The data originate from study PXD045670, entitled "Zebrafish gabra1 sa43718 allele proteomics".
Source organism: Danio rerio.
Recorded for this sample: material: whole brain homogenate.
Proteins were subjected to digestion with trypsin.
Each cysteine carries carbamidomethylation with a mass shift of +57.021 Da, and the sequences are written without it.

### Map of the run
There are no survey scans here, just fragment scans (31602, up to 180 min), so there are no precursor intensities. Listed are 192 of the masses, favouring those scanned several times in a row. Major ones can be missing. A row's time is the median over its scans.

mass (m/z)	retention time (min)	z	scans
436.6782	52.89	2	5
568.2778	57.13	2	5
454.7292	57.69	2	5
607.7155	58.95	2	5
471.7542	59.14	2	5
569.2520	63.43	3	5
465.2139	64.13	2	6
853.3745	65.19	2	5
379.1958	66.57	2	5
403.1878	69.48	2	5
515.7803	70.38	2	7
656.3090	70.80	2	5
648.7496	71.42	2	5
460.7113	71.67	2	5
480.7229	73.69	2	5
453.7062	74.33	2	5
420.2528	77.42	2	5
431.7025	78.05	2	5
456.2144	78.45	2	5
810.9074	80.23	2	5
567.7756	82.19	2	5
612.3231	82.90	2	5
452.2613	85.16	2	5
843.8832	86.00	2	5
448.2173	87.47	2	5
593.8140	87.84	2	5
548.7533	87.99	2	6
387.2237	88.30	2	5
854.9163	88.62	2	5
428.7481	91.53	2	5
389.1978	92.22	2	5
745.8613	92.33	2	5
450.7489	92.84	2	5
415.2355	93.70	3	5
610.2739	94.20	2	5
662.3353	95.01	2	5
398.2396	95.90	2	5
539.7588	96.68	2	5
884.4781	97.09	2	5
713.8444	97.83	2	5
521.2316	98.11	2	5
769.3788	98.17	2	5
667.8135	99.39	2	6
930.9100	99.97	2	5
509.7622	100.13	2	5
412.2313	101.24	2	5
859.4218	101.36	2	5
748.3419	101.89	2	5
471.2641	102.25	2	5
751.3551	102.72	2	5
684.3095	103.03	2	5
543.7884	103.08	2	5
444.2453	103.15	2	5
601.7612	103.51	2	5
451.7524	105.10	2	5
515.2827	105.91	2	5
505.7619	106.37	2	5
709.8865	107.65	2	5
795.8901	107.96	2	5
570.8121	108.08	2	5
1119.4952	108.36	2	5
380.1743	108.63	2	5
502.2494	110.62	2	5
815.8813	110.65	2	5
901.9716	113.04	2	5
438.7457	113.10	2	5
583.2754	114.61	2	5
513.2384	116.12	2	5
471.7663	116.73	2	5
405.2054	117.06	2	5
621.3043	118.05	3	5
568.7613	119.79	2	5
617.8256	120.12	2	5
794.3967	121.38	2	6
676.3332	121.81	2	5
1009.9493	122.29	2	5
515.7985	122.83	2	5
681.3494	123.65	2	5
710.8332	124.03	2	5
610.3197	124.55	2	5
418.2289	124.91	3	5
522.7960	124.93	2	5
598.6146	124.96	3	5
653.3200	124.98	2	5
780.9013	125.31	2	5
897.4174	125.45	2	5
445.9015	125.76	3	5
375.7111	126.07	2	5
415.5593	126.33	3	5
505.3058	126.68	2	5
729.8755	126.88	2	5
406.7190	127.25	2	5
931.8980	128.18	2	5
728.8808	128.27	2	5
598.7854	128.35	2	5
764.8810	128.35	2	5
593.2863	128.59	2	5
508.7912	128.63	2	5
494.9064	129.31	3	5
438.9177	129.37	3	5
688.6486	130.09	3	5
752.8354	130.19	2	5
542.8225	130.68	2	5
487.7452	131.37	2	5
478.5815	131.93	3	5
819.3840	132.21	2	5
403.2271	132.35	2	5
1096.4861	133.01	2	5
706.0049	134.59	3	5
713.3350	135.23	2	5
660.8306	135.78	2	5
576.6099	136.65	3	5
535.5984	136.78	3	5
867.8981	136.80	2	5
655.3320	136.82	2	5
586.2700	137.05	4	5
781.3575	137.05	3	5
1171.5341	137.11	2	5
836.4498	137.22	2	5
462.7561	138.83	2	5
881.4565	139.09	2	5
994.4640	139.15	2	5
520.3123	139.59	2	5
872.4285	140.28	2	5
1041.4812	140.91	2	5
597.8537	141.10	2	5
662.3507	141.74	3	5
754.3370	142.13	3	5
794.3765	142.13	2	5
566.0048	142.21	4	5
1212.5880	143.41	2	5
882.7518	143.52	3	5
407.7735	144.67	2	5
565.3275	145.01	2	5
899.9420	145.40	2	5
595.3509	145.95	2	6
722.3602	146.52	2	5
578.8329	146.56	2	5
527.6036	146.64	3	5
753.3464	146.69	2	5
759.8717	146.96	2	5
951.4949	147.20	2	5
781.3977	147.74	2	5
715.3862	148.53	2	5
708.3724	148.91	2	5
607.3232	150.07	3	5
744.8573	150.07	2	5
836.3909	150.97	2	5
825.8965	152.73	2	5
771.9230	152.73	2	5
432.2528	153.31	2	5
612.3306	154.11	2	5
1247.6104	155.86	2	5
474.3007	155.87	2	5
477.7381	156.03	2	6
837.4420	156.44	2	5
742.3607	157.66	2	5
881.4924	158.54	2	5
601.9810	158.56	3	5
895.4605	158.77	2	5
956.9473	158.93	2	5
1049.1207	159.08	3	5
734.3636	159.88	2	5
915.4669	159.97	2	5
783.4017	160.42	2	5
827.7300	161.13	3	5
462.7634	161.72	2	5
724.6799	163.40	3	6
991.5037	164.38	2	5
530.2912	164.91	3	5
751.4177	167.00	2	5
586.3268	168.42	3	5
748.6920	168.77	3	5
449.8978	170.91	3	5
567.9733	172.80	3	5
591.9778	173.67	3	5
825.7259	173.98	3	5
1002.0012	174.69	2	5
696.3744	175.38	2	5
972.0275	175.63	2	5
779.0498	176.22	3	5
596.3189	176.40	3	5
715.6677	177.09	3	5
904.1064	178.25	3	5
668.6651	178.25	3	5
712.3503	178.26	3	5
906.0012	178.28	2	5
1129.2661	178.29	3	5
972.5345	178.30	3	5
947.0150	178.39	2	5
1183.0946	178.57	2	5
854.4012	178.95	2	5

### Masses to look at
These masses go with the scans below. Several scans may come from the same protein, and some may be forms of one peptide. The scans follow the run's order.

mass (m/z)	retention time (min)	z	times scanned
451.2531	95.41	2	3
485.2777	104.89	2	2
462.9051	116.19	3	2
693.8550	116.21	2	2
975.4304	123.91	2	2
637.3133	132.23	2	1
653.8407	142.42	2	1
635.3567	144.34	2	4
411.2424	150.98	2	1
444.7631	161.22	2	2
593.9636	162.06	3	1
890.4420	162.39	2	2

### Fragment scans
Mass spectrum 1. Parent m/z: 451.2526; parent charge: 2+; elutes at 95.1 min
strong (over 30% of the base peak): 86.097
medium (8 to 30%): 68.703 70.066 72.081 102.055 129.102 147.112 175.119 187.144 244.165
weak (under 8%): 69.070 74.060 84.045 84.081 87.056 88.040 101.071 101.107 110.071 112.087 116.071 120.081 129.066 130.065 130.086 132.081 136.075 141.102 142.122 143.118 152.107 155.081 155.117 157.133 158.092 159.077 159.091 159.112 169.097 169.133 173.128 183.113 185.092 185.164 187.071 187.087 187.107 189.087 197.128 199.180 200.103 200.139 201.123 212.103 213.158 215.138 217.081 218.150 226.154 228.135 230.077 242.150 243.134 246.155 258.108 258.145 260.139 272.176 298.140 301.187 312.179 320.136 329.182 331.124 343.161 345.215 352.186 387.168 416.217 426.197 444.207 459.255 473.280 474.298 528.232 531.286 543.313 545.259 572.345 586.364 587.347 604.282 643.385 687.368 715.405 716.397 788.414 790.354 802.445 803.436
Proposed peptide: ITDNLTPK 0.99
From: Small ubiquitin-related modifier 1 (sumo1, Q7SZR5)
Peak identities: 70.066 imm P, 74.060 imm T, 84.081 imm K-NH3, 86.097 imm L/I, 87.056 imm N, 88.040 imm D, 101.107 imm K, 129.102 y1-H2O, 130.086 y1-NH3, 147.112 y1, 187.144 a2, 189.087 int. TD-CO, 197.128 b2-H2O, 200.139 int. NL-CO, 215.138 b2, 217.081 int. TD, 226.154 y2-H2O, 228.135 int. NL, 230.077 int. DN, 244.165 y2, 329.182 int. NLT, 331.124 int. TDN, 343.161 int. DNL, 345.215 y3, 426.197 b4-H2O, 444.207 b4, 572.345 y5, 687.368 y6, 788.414 y7

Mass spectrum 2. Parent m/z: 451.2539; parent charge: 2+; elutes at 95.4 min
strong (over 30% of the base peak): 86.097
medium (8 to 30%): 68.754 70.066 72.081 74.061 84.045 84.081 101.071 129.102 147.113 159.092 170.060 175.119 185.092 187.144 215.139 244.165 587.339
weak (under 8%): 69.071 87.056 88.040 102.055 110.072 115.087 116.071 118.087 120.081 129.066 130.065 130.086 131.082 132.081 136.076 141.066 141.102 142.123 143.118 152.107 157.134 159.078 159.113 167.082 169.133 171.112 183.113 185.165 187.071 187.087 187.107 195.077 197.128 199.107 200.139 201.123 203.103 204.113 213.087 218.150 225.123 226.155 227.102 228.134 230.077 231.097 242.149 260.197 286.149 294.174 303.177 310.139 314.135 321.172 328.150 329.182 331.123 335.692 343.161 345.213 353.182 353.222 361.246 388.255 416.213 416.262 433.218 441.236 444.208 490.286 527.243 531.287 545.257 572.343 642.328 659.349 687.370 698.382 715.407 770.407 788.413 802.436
Same precursor as scan 1 and at about the same time. The peaks in common include scan 1's b2, b4, y1, y2, y3, y5, y6 and y7.
Proposed peptide: ITDNLTPK 0.99
From: Small ubiquitin-related modifier 1 (sumo1, Q7SZR5)
Peak identities: 70.066 imm P, 74.061 imm T, 84.081 imm K-NH3, 86.097 imm L/I, 87.056 imm N, 88.040 imm D, 129.102 y1-H2O, 130.086 y1-NH3, 147.113 y1, 171.112 int. TP-CO, 187.144 a2, 197.128 b2-H2O, 199.107 int. TP, 200.139 int. NL-CO, 215.139 b2, 226.155 y2-H2O, 228.134 int. NL, 230.077 int. DN, 244.165 y2, 329.182 int. NLT, 331.123 int. TDN, 343.161 int. DNL, 345.213 y3, 416.213 a4, 444.208 b4, 572.343 y5, 687.370 y6, 770.407 y7-H2O, 788.413 y7

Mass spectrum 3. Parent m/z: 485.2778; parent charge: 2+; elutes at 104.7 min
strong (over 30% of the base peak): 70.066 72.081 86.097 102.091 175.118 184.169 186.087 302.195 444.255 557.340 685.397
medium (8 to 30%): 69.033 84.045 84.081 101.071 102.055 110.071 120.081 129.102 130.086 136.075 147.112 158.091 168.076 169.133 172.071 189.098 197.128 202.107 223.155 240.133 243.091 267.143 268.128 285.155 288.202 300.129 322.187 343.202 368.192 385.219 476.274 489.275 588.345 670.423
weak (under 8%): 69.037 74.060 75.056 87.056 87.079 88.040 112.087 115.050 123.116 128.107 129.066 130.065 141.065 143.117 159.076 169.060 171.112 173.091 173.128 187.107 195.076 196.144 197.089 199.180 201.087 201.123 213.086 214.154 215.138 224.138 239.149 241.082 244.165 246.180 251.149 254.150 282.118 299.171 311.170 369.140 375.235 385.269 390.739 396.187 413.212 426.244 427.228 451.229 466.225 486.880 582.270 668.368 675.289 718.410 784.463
Proposed peptide: QGVPVNSLR 0.99
From: Small ubiquitin-related modifier 1 (sumo1, Q7SZR5)
Peak identities: 70.066 imm P, 72.081 imm V, 84.045 imm Q-NH3, 86.097 imm L/I, 87.056 imm N, 101.071 a1, 112.087 imm R-NH3, 158.091 a2, 168.076 b2-H2O, 169.060 b2-NH3, 175.118 y1, 186.087 b2, 254.150 int. GVP, 267.143 b3-H2O, 268.128 b3-NH3, 285.155 b3, 288.202 y2, 311.170 int. PVN, 343.202 y6^2, 375.235 y3, 476.274 parent-H2O^2, 489.275 y4, 588.345 y5, 668.368 y6-NH3, 685.397 y6, 784.463 y7

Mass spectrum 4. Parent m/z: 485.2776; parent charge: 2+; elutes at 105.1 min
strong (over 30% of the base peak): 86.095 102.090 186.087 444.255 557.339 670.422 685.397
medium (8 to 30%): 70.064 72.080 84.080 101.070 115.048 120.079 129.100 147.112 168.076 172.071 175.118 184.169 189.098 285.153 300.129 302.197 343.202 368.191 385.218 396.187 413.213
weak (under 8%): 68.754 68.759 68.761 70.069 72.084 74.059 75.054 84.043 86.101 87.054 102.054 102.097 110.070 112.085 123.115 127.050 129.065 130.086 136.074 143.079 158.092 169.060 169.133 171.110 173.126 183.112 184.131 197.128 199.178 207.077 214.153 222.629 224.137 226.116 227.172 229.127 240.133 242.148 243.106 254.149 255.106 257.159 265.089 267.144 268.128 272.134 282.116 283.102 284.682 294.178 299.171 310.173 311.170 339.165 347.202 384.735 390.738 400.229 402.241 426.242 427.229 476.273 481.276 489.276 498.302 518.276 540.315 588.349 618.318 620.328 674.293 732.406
Proposed peptide: GGGQIIPTAR 0.90
Peak identities: 70.064 imm P, 74.059 imm T, 84.043 imm Q-NH3, 86.095 imm L/I, 87.054 a2, 101.070 imm Q, 112.085 imm R-NH3, 115.048 b2, 158.092 y1-NH3, 172.071 b3, 175.118 y1, 199.178 int. II-CO, 214.153 int. QI-CO, 227.172 int. II, 229.127 y2-NH3, 242.148 int. QI, 243.106 int. GGQ, 272.134 a4, 282.116 b4-H2O, 283.102 b4-NH3, 299.171 int. GQI, 300.129 b4, 347.202 y3, 385.218 a5, 390.738 y7-H2O^2, 396.187 b5-NH3, 413.213 b5, 426.242 y4-H2O, 427.229 y4-NH3, 444.255 y4, 476.273 parent-H2O^2, 540.315 y5-NH3, 557.339 y5, 670.422 y6
Probably mixed in: QGVPVNSLR, charge 2, m/z 485.28; its peaks: 186.087 b2, 285.153 b3, 481.276 b5, 489.276 y4, 685.397 y6

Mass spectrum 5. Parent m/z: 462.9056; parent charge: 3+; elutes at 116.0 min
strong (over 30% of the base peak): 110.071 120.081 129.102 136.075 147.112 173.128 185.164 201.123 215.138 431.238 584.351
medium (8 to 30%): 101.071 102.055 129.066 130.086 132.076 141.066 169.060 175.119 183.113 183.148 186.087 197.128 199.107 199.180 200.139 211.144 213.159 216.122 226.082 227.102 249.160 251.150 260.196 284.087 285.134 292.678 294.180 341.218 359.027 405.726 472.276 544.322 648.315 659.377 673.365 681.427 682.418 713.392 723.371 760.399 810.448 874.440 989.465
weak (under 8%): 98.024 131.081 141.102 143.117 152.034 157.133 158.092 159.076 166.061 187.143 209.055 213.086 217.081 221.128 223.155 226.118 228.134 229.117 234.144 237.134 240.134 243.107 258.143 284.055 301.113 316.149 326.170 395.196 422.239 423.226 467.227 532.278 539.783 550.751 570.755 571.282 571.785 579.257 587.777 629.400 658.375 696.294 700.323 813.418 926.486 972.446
Proposed peptide: VIGQDNSEIHFK 0.99
From: Small ubiquitin-related modifier 1 (sumo1, Q7SZR5)
Peak identities: 101.071 imm Q, 102.055 imm E, 110.071 imm H, 120.081 imm F, 129.102 y1-H2O, 130.086 y1-NH3, 147.112 y1, 185.164 a2, 213.159 b2, 216.122 y3^2, 294.180 y2, 301.113 int. GQD, 431.238 y3, 467.227 int. SEIH, 544.322 y4, 550.751 y9-NH3^2, 587.777 y10^2, 673.365 y5, 760.399 y6, 874.440 y7, 972.446 y8-NH3, 989.465 y8

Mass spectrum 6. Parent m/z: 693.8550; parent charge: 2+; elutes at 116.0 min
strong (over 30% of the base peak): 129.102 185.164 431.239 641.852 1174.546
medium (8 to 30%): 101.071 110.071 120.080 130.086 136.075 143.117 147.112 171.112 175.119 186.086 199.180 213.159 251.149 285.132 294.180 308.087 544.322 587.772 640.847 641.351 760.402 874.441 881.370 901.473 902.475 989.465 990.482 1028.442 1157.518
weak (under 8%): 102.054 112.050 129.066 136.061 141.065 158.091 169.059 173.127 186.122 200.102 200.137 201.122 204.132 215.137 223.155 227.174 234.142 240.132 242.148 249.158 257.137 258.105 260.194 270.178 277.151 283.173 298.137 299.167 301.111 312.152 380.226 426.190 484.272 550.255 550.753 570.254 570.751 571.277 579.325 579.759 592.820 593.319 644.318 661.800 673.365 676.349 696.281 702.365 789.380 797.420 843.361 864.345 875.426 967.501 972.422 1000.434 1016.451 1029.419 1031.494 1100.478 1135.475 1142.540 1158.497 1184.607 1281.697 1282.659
The same neutral mass as scan 5, at another charge and at about the same time. The peaks in common include scan 5's y2, y3, y4, y5, y6, y7, y8 and y10^2.
Proposed peptide: VIGQDNSEIHFK 0.99
From: Small ubiquitin-related modifier 1 (sumo1, Q7SZR5)
Peak identities: 101.071 imm Q, 102.054 imm E, 110.071 imm H, 120.080 imm F, 129.102 y1-H2O, 130.086 y1-NH3, 143.117 int. IG-CO, 147.112 y1, 158.091 int. GQ-CO, 171.112 int. IG, 185.164 a2, 186.086 int. GQ, 213.159 b2, 223.155 int. IH-CO, 251.149 int. IH, 257.137 int. HF-CO, 270.178 b3, 277.151 y2-NH3, 285.132 int. HF, 294.180 y2, 301.111 int. GQD, 380.226 b4-H2O, 431.239 y3, 544.322 y4, 550.255 y9-H2O^2, 550.753 y9-NH3^2, 587.772 y10^2, 644.318 y11^2, 673.365 y5, 760.402 y6, 874.441 y7, 989.465 y8, 1157.518 y10-NH3, 1174.546 y10

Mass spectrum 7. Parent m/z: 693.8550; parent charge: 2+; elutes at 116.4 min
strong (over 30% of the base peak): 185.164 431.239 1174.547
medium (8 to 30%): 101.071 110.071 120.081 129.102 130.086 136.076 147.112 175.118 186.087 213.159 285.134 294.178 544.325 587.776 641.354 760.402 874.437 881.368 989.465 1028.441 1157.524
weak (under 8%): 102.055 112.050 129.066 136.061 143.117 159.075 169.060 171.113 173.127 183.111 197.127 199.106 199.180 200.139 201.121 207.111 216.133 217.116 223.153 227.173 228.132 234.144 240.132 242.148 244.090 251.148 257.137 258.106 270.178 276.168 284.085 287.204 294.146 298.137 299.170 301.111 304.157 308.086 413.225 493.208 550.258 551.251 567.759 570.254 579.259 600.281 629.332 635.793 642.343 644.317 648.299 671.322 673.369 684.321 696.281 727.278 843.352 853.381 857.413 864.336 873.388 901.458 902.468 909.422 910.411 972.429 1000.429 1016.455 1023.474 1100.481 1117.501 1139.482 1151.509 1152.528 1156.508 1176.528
The same precursor as scan 6 and at about the same time. The peaks in common include that scan's y4, y5, y6, y7, y8, y10, y10^2 and y11^2.
Proposed peptide: VIGQDNSEIHFK 0.99
From: Small ubiquitin-related modifier 1 (sumo1, Q7SZR5)
Peak identities: 101.071 imm Q, 102.055 imm E, 110.071 imm H, 120.081 imm F, 129.102 y1-H2O, 130.086 y1-NH3, 143.117 int. IG-CO, 147.112 y1, 171.113 int. IG, 185.164 a2, 186.087 int. GQ, 213.159 b2, 223.153 int. IH-CO, 244.090 int. QD, 251.148 int. IH, 257.137 int. HF-CO, 270.178 b3, 276.168 y2-H2O, 285.134 int. HF, 294.178 y2, 299.170 int. IGQ, 301.111 int. GQD, 413.225 y3-H2O, 431.239 y3, 544.325 y4, 550.258 y9-H2O^2, 579.259 y10-NH3^2, 587.776 y10^2, 644.317 y11^2, 673.369 y5, 760.402 y6, 857.413 y7-NH3, 874.437 y7, 972.429 y8-NH3, 989.465 y8, 1157.524 y10-NH3, 1174.547 y10

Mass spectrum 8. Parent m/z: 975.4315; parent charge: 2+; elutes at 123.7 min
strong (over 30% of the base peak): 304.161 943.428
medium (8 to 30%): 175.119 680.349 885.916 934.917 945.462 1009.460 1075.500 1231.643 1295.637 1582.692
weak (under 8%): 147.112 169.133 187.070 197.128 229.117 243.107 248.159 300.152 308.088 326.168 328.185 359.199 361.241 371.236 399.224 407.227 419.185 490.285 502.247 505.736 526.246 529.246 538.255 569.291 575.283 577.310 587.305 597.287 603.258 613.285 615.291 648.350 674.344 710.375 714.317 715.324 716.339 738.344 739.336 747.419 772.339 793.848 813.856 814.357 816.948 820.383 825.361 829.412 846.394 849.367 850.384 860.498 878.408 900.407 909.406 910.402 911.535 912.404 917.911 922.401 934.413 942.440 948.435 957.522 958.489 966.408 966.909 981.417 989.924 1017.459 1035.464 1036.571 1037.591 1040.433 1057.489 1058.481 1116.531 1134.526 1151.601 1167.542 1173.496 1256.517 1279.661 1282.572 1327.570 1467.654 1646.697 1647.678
Proposed peptide: DALNQAM[Oxidation]DEELERDER 0.99
From: Pyruvate dehydrogenase E1 component subunit beta (pdhb, Q7T368)
Peak identities: 175.119 y1, 187.070 b2, 300.152 b3, 304.161 y2, 419.185 y3, 529.246 y8-H2O^2, 538.255 y8^2, 575.283 y4, 613.285 b6, 885.916 y15-CH4SO^2, 909.406 y15-NH3^2, 917.911 y15^2, 943.428 parent-CH4SO^2, 966.408 parent-H2O^2, 966.909 parent-NH3^2, 1057.489 y8-H2O, 1058.481 y8-NH3, 1075.500 y8, 1173.496 y9-NH3, 1582.692 b14-CH4SO, 1646.697 b14

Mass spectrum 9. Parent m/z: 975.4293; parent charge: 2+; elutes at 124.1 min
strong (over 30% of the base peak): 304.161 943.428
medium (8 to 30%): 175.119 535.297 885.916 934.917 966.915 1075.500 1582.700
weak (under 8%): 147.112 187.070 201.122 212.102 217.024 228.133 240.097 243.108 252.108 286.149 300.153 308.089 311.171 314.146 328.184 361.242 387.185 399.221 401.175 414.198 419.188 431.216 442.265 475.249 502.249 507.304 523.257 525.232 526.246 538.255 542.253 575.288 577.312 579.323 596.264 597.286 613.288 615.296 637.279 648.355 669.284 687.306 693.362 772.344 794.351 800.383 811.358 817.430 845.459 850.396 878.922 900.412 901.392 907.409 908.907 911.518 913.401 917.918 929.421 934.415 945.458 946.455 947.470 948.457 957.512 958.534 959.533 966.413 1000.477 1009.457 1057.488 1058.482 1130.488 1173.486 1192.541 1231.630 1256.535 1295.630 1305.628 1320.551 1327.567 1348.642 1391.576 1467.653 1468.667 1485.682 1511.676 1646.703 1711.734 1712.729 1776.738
The same precursor as scan 8 and at about the same time. Shared peaks include that scan's b14, y1, y2, y3, y4, y8, y8^2 and y15^2.
Proposed peptide: DALNQAM[Oxidation]DEELERDER 0.99
From: Pyruvate dehydrogenase E1 component subunit beta (pdhb, Q7T368)
Peak identities: 175.119 y1, 187.070 b2, 286.149 y2-H2O, 300.153 b3, 304.161 y2, 314.146 int. NQA, 401.175 y3-H2O, 414.198 b4, 419.188 y3, 525.232 b5-NH3, 538.255 y8^2, 542.253 b5, 575.288 y4, 596.264 b6-NH3, 613.288 b6, 669.284 y10^2, 687.306 y5-NH3, 800.383 y6-NH3, 811.358 b8-CH4SO, 817.430 y6, 885.916 y15-CH4SO^2, 908.907 y15-H2O^2, 917.918 y15^2, 929.421 y7-NH3, 943.428 parent-CH4SO^2, 946.455 y7, 966.413 parent-H2O^2, 966.915 parent-NH3^2, 1057.488 y8-H2O, 1058.482 y8-NH3, 1075.500 y8, 1173.486 y9-NH3, 1320.551 y10-NH3, 1391.576 y11-NH3, 1582.700 b14-CH4SO, 1646.703 b14, 1711.734 b15-CH4SO, 1712.729 b15-CH4SO 13C

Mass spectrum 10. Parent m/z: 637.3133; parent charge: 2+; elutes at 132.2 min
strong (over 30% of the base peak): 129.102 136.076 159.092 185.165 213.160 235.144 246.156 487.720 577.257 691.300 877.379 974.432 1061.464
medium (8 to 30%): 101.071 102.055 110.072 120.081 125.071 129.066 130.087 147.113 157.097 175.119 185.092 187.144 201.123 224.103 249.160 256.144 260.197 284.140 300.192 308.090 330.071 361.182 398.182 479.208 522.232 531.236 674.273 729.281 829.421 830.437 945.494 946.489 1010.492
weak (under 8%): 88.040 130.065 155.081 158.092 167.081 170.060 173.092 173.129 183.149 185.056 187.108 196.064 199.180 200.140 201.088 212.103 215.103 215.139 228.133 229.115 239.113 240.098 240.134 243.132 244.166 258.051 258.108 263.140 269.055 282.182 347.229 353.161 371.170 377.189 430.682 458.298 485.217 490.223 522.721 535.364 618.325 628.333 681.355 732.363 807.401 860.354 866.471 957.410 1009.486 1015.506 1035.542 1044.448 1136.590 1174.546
Proposed peptide: VLSPWNSEDAR 0.99
From: Pyruvate dehydrogenase E1 component subunit beta (pdhb, Q7T368)
Peak identities: 88.040 imm D, 102.055 imm E, 157.097 int. SP-CO, 158.092 y1-NH3, 159.092 imm W, 167.081 int. SP-H2O, 173.129 int. LS-CO, 175.119 y1, 185.092 int. SP, 185.165 a2, 201.123 int. LS, 213.160 b2, 246.156 y2, 256.144 int. PW-CO, 282.182 b3-H2O, 284.140 int. PW, 300.192 b3, 353.161 int. SPW-H2O, 361.182 y3, 371.170 int. SPW, 398.182 int. PWN, 430.682 y7-NH3^2, 479.208 y8-NH3^2, 485.217 int. SPWN, 487.720 y8^2, 490.223 y4, 522.232 y9-H2O^2, 522.721 y9-NH3^2, 531.236 y9^2, 577.257 y5, 674.273 y6-NH3, 691.300 y6, 729.281 int. PWNSED, 860.354 y7-NH3, 877.379 y7, 957.410 y8-NH3, 974.432 y8, 1061.464 y9, 1174.546 y10

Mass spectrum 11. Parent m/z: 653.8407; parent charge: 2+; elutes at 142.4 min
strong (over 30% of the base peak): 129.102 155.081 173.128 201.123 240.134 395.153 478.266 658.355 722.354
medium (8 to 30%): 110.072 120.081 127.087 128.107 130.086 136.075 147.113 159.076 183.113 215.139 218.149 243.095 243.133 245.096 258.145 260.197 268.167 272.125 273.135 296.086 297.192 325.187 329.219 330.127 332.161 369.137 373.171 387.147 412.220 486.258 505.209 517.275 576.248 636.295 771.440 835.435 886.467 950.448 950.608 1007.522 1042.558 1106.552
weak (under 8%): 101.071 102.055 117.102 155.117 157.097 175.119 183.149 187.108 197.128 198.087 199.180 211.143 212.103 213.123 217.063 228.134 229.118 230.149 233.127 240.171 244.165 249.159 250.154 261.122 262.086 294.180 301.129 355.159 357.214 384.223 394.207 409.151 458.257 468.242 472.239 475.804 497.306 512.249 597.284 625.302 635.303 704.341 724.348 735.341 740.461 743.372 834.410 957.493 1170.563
Proposed peptide: VTGVDIPM[Oxidation]PYAK 0.99
From: Pyruvate dehydrogenase E1 component subunit beta (pdhb, Q7T368)
Peak identities: 129.102 y1-H2O, 130.086 y1-NH3, 136.075 imm Y, 147.113 y1, 173.128 a2, 183.113 b2-H2O, 201.123 b2, 218.149 y2, 230.149 a3, 240.134 b3-H2O, 258.145 b3, 272.125 int. GVD, 329.219 a4, 332.161 int. PYA, 357.214 b4, 373.171 int. TGVD, 472.239 b5, 478.266 y4, 505.209 int. PM[Oxidation]PY, 576.248 int. PM[Oxidation]PYA, 625.302 y5, 658.355 y6-CH4SO, 722.354 y6, 771.440 y7-CH4SO, 835.435 y7, 886.467 y8-CH4SO, 1042.558 y10-CH4SO, 1106.552 y10

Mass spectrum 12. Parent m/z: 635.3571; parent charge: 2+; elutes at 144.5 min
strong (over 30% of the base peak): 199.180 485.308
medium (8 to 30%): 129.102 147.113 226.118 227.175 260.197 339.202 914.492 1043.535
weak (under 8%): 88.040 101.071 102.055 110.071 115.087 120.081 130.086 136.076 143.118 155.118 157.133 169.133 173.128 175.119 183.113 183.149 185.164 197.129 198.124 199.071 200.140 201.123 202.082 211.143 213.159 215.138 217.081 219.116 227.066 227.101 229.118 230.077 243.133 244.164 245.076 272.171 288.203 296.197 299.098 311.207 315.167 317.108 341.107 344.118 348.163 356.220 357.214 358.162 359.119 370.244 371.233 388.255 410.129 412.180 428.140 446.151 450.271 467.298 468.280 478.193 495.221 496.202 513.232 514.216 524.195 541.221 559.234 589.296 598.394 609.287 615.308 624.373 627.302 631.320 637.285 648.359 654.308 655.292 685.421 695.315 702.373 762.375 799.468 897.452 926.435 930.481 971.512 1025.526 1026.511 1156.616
Proposed peptide: ILEDNSIPQIK 0.99
From: Pyruvate dehydrogenase E1 component subunit beta (pdhb, Q7T368)
Peak identities: 88.040 imm D, 101.071 imm Q, 102.055 imm E, 129.102 y1-H2O, 130.086 y1-NH3, 147.113 y1, 173.128 int. SI-CO, 183.113 int. SI-H2O, 183.149 int. IP-CO, 198.124 int. PQ-CO, 199.180 a2, 201.123 int. SI, 202.082 int. NS, 211.143 int. IP, 215.138 int. LE-CO, 217.081 int. ED-CO, 226.118 int. PQ, 227.066 int. ED-H2O, 227.175 b2, 230.077 int. DN, 243.133 int. LE, 245.076 int. ED, 260.197 y2, 299.098 int. DNS-H2O, 315.167 int. NSI, 317.108 int. DNS, 339.202 int. IPQ, 341.107 int. EDN-H2O, 356.220 b3, 358.162 int. LED, 359.119 int. EDN, 370.244 y3-H2O, 388.255 y3, 446.151 int. EDNS, 467.298 y4-H2O, 468.280 y4-NH3, 485.308 y4, 598.394 y5, 654.308 b6-H2O, 655.292 b6-NH3, 685.421 y6, 799.468 y7, 914.492 y8, 1025.526 y9-H2O, 1026.511 y9-NH3, 1043.535 y9, 1156.616 y10

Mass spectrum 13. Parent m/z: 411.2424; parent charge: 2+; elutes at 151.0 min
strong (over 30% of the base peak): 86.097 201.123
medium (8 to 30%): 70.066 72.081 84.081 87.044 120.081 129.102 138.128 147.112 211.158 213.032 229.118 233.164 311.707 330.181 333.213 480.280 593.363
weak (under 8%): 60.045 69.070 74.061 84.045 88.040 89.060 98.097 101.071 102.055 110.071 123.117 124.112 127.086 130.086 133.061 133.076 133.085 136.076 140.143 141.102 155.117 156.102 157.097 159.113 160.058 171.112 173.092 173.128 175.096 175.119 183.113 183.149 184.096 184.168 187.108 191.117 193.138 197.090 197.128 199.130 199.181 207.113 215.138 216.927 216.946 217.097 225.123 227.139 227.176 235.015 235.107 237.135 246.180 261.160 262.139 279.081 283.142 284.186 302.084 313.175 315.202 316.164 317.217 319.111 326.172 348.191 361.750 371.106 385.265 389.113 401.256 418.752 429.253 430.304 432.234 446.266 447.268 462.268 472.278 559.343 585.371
Proposed peptide: DIIFSVK 0.99
From: Pyruvate dehydrogenase E1 component subunit beta (pdhb, Q7T368)
Peak identities: 60.045 imm S, 72.081 imm V, 84.081 imm K-NH3, 86.097 imm L/I, 88.040 a1, 120.081 imm F, 129.102 y1-H2O, 130.086 y1-NH3, 147.112 y1, 159.113 int. SV-CO, 187.108 int. SV, 199.181 int. II-CO, 201.123 a2, 207.113 int. FS-CO, 217.097 int. FS-H2O, 227.176 int. II, 229.118 b2, 233.164 int. IF-CO, 235.107 int. FS, 246.180 y2, 261.160 int. IF, 315.202 y3-H2O, 330.181 int. IFS-H2O, 333.213 y3, 348.191 int. IFS, 462.268 y4-H2O, 480.280 y4, 593.363 y5

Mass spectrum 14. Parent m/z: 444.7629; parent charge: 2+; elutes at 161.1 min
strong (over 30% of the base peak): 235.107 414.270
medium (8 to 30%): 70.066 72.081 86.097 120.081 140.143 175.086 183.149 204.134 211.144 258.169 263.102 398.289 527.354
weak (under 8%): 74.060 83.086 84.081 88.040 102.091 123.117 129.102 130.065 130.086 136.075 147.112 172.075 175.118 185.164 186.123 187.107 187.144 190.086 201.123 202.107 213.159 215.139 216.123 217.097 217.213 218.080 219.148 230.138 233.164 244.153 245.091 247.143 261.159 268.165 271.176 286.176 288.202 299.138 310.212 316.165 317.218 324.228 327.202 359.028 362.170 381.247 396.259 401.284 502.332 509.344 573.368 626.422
Proposed peptide: DFVIPIGK 0.99
From: Pyruvate dehydrogenase E1 component subunit beta (pdhb, Q7T368)
Peak identities: 70.066 imm P, 72.081 imm V, 84.081 imm K-NH3, 86.097 imm L/I, 88.040 a1, 120.081 imm F, 129.102 y1-H2O, 130.086 y1-NH3, 147.112 y1, 183.149 int. IP-CO, 185.164 int. VI-CO, 186.123 y2-H2O, 187.107 y2-NH3, 204.134 y2, 211.144 int. IP, 213.159 int. VI, 219.148 int. FV-CO, 235.107 a2, 245.091 b2-H2O, 247.143 int. FV, 263.102 b2, 268.165 int. PIG, 310.212 int. VIP, 317.218 y3, 324.228 int. IPI, 362.170 b3, 381.247 int. IPIG, 396.259 y4-H2O, 414.270 y4, 527.354 y5, 626.422 y6

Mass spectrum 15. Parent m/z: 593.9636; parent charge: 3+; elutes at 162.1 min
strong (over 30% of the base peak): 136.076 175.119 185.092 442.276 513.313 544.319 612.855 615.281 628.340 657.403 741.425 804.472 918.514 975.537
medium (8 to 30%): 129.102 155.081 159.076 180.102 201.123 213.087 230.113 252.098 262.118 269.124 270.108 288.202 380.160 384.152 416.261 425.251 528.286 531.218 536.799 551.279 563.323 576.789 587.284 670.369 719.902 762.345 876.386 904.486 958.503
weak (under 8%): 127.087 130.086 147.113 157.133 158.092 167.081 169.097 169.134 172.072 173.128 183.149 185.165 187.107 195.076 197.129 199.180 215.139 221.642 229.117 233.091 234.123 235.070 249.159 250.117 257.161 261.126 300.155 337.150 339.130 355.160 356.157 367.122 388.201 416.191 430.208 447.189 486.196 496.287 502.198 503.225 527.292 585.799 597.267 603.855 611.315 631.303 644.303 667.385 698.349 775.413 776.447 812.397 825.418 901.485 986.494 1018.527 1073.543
Proposed peptide: IM[Oxidation]EGPAFNYLDAPAVR 0.99
From: Pyruvate dehydrogenase E1 component subunit beta (pdhb, Q7T368)
Peak identities: 136.076 imm Y, 158.092 y1-NH3, 175.119 y1, 197.129 b2-CH4SO, 221.642 y4^2, 257.161 y5^2, 261.126 b2, 300.155 int. LDA, 355.160 int. EGPA, 425.251 y4-NH3, 430.208 int. PAFN, 442.276 y4, 447.189 b4, 496.287 y5-NH3, 513.313 y5, 551.279 b6-CH4SO, 587.284 a6, 597.267 b6-H2O, 611.315 y6-NH3, 615.281 b6, 628.340 y6, 698.349 b7-CH4SO, 741.425 y7, 762.345 b7, 812.397 b8-CH4SO, 876.386 b8, 904.486 y8, 1018.527 y9

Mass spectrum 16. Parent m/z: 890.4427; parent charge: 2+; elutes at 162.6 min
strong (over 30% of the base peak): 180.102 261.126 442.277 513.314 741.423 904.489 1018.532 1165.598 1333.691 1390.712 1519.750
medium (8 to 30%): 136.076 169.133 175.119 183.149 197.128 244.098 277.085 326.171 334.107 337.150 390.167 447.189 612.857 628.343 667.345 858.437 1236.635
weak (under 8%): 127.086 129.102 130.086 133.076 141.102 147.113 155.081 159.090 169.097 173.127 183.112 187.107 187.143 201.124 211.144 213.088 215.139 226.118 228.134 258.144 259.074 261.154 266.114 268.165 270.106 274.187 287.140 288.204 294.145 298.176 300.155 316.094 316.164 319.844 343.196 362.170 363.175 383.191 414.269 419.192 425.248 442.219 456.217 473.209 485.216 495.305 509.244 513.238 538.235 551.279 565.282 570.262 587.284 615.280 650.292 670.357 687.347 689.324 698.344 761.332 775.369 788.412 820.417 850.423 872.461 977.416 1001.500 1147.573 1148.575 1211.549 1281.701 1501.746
The same neutral mass as scan 15, in a different charge state. Shared peaks include that scan's b6, y1, y4, y5, y6, y7, y8 and y9.
Proposed peptide: IM[Oxidation]EGPAFNYLDAPAVR 0.99
From: Pyruvate dehydrogenase E1 component subunit beta (pdhb, Q7T368)
Peak identities: 127.086 int. GP-CO, 136.076 imm Y, 141.102 int. PA-CO, 155.081 int. GP, 169.097 int. PA, 175.119 y1, 197.128 b2-CH4SO, 226.118 int. GPA, 259.074 int. M[Oxidation]E-H2O, 261.126 b2, 268.165 int. PAV, 274.187 y2, 277.085 int. M[Oxidation]E, 300.155 int. LDA, 316.094 int. M[Oxidation]EG-H2O, 316.164 int. PAF, 326.171 b3-CH4SO, 334.107 int. M[Oxidation]EG, 362.170 a3, 383.191 b4-CH4SO, 390.167 b3, 419.192 a4, 425.248 y4-NH3, 442.277 y4, 447.189 b4, 513.314 y5, 551.279 b6-CH4SO, 587.284 a6, 615.280 b6, 628.343 y6, 667.345 y12^2, 687.347 y13-NH3^2, 741.423 y7, 858.437 parent-CH4SO^2, 904.489 y8, 1001.500 y9-NH3, 1018.532 y9, 1148.575 y10-NH3, 1165.598 y10, 1236.635 y11, 1333.691 y12, 1390.712 y13, 1501.746 y14-H2O, 1519.750 y14

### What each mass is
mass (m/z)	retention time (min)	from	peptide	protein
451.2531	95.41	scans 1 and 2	ITDNLTPK	sumo1
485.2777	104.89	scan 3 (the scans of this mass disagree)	QGVPVNSLR	sumo1
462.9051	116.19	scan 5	VIGQDNSEIHFK	sumo1
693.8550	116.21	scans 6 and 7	VIGQDNSEIHFK	sumo1
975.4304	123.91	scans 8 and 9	DALNQAM[Oxidation]DEELERDER	pdhb
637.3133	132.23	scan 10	VLSPWNSEDAR	pdhb
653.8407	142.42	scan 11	VTGVDIPM[Oxidation]PYAK	pdhb
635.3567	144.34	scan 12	ILEDNSIPQIK	pdhb
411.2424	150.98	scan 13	DIIFSVK	pdhb
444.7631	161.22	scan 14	DFVIPIGK	pdhb
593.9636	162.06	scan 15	IM[Oxidation]EGPAFNYLDAPAVR	pdhb
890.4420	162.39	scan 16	IM[Oxidation]EGPAFNYLDAPAVR	pdhb

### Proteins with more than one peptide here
- Scans 1, 2, 3, 5, 6 and 7: 3 peptides of Small ubiquitin-related modifier 1 (sumo1, Q7SZR5). These scans cover residues 25-36, 54-62 and 70-77 of its 100 residues.
- Scans 8, 9, 10, 11, 12, 13, 14, 15 and 16: 7 peptides of Pyruvate dehydrogenase E1 component subunit beta (pdhb, Q7T368). These scans cover residues 37-52, 174-184, 220-227 and 309-354 of its 359 residues.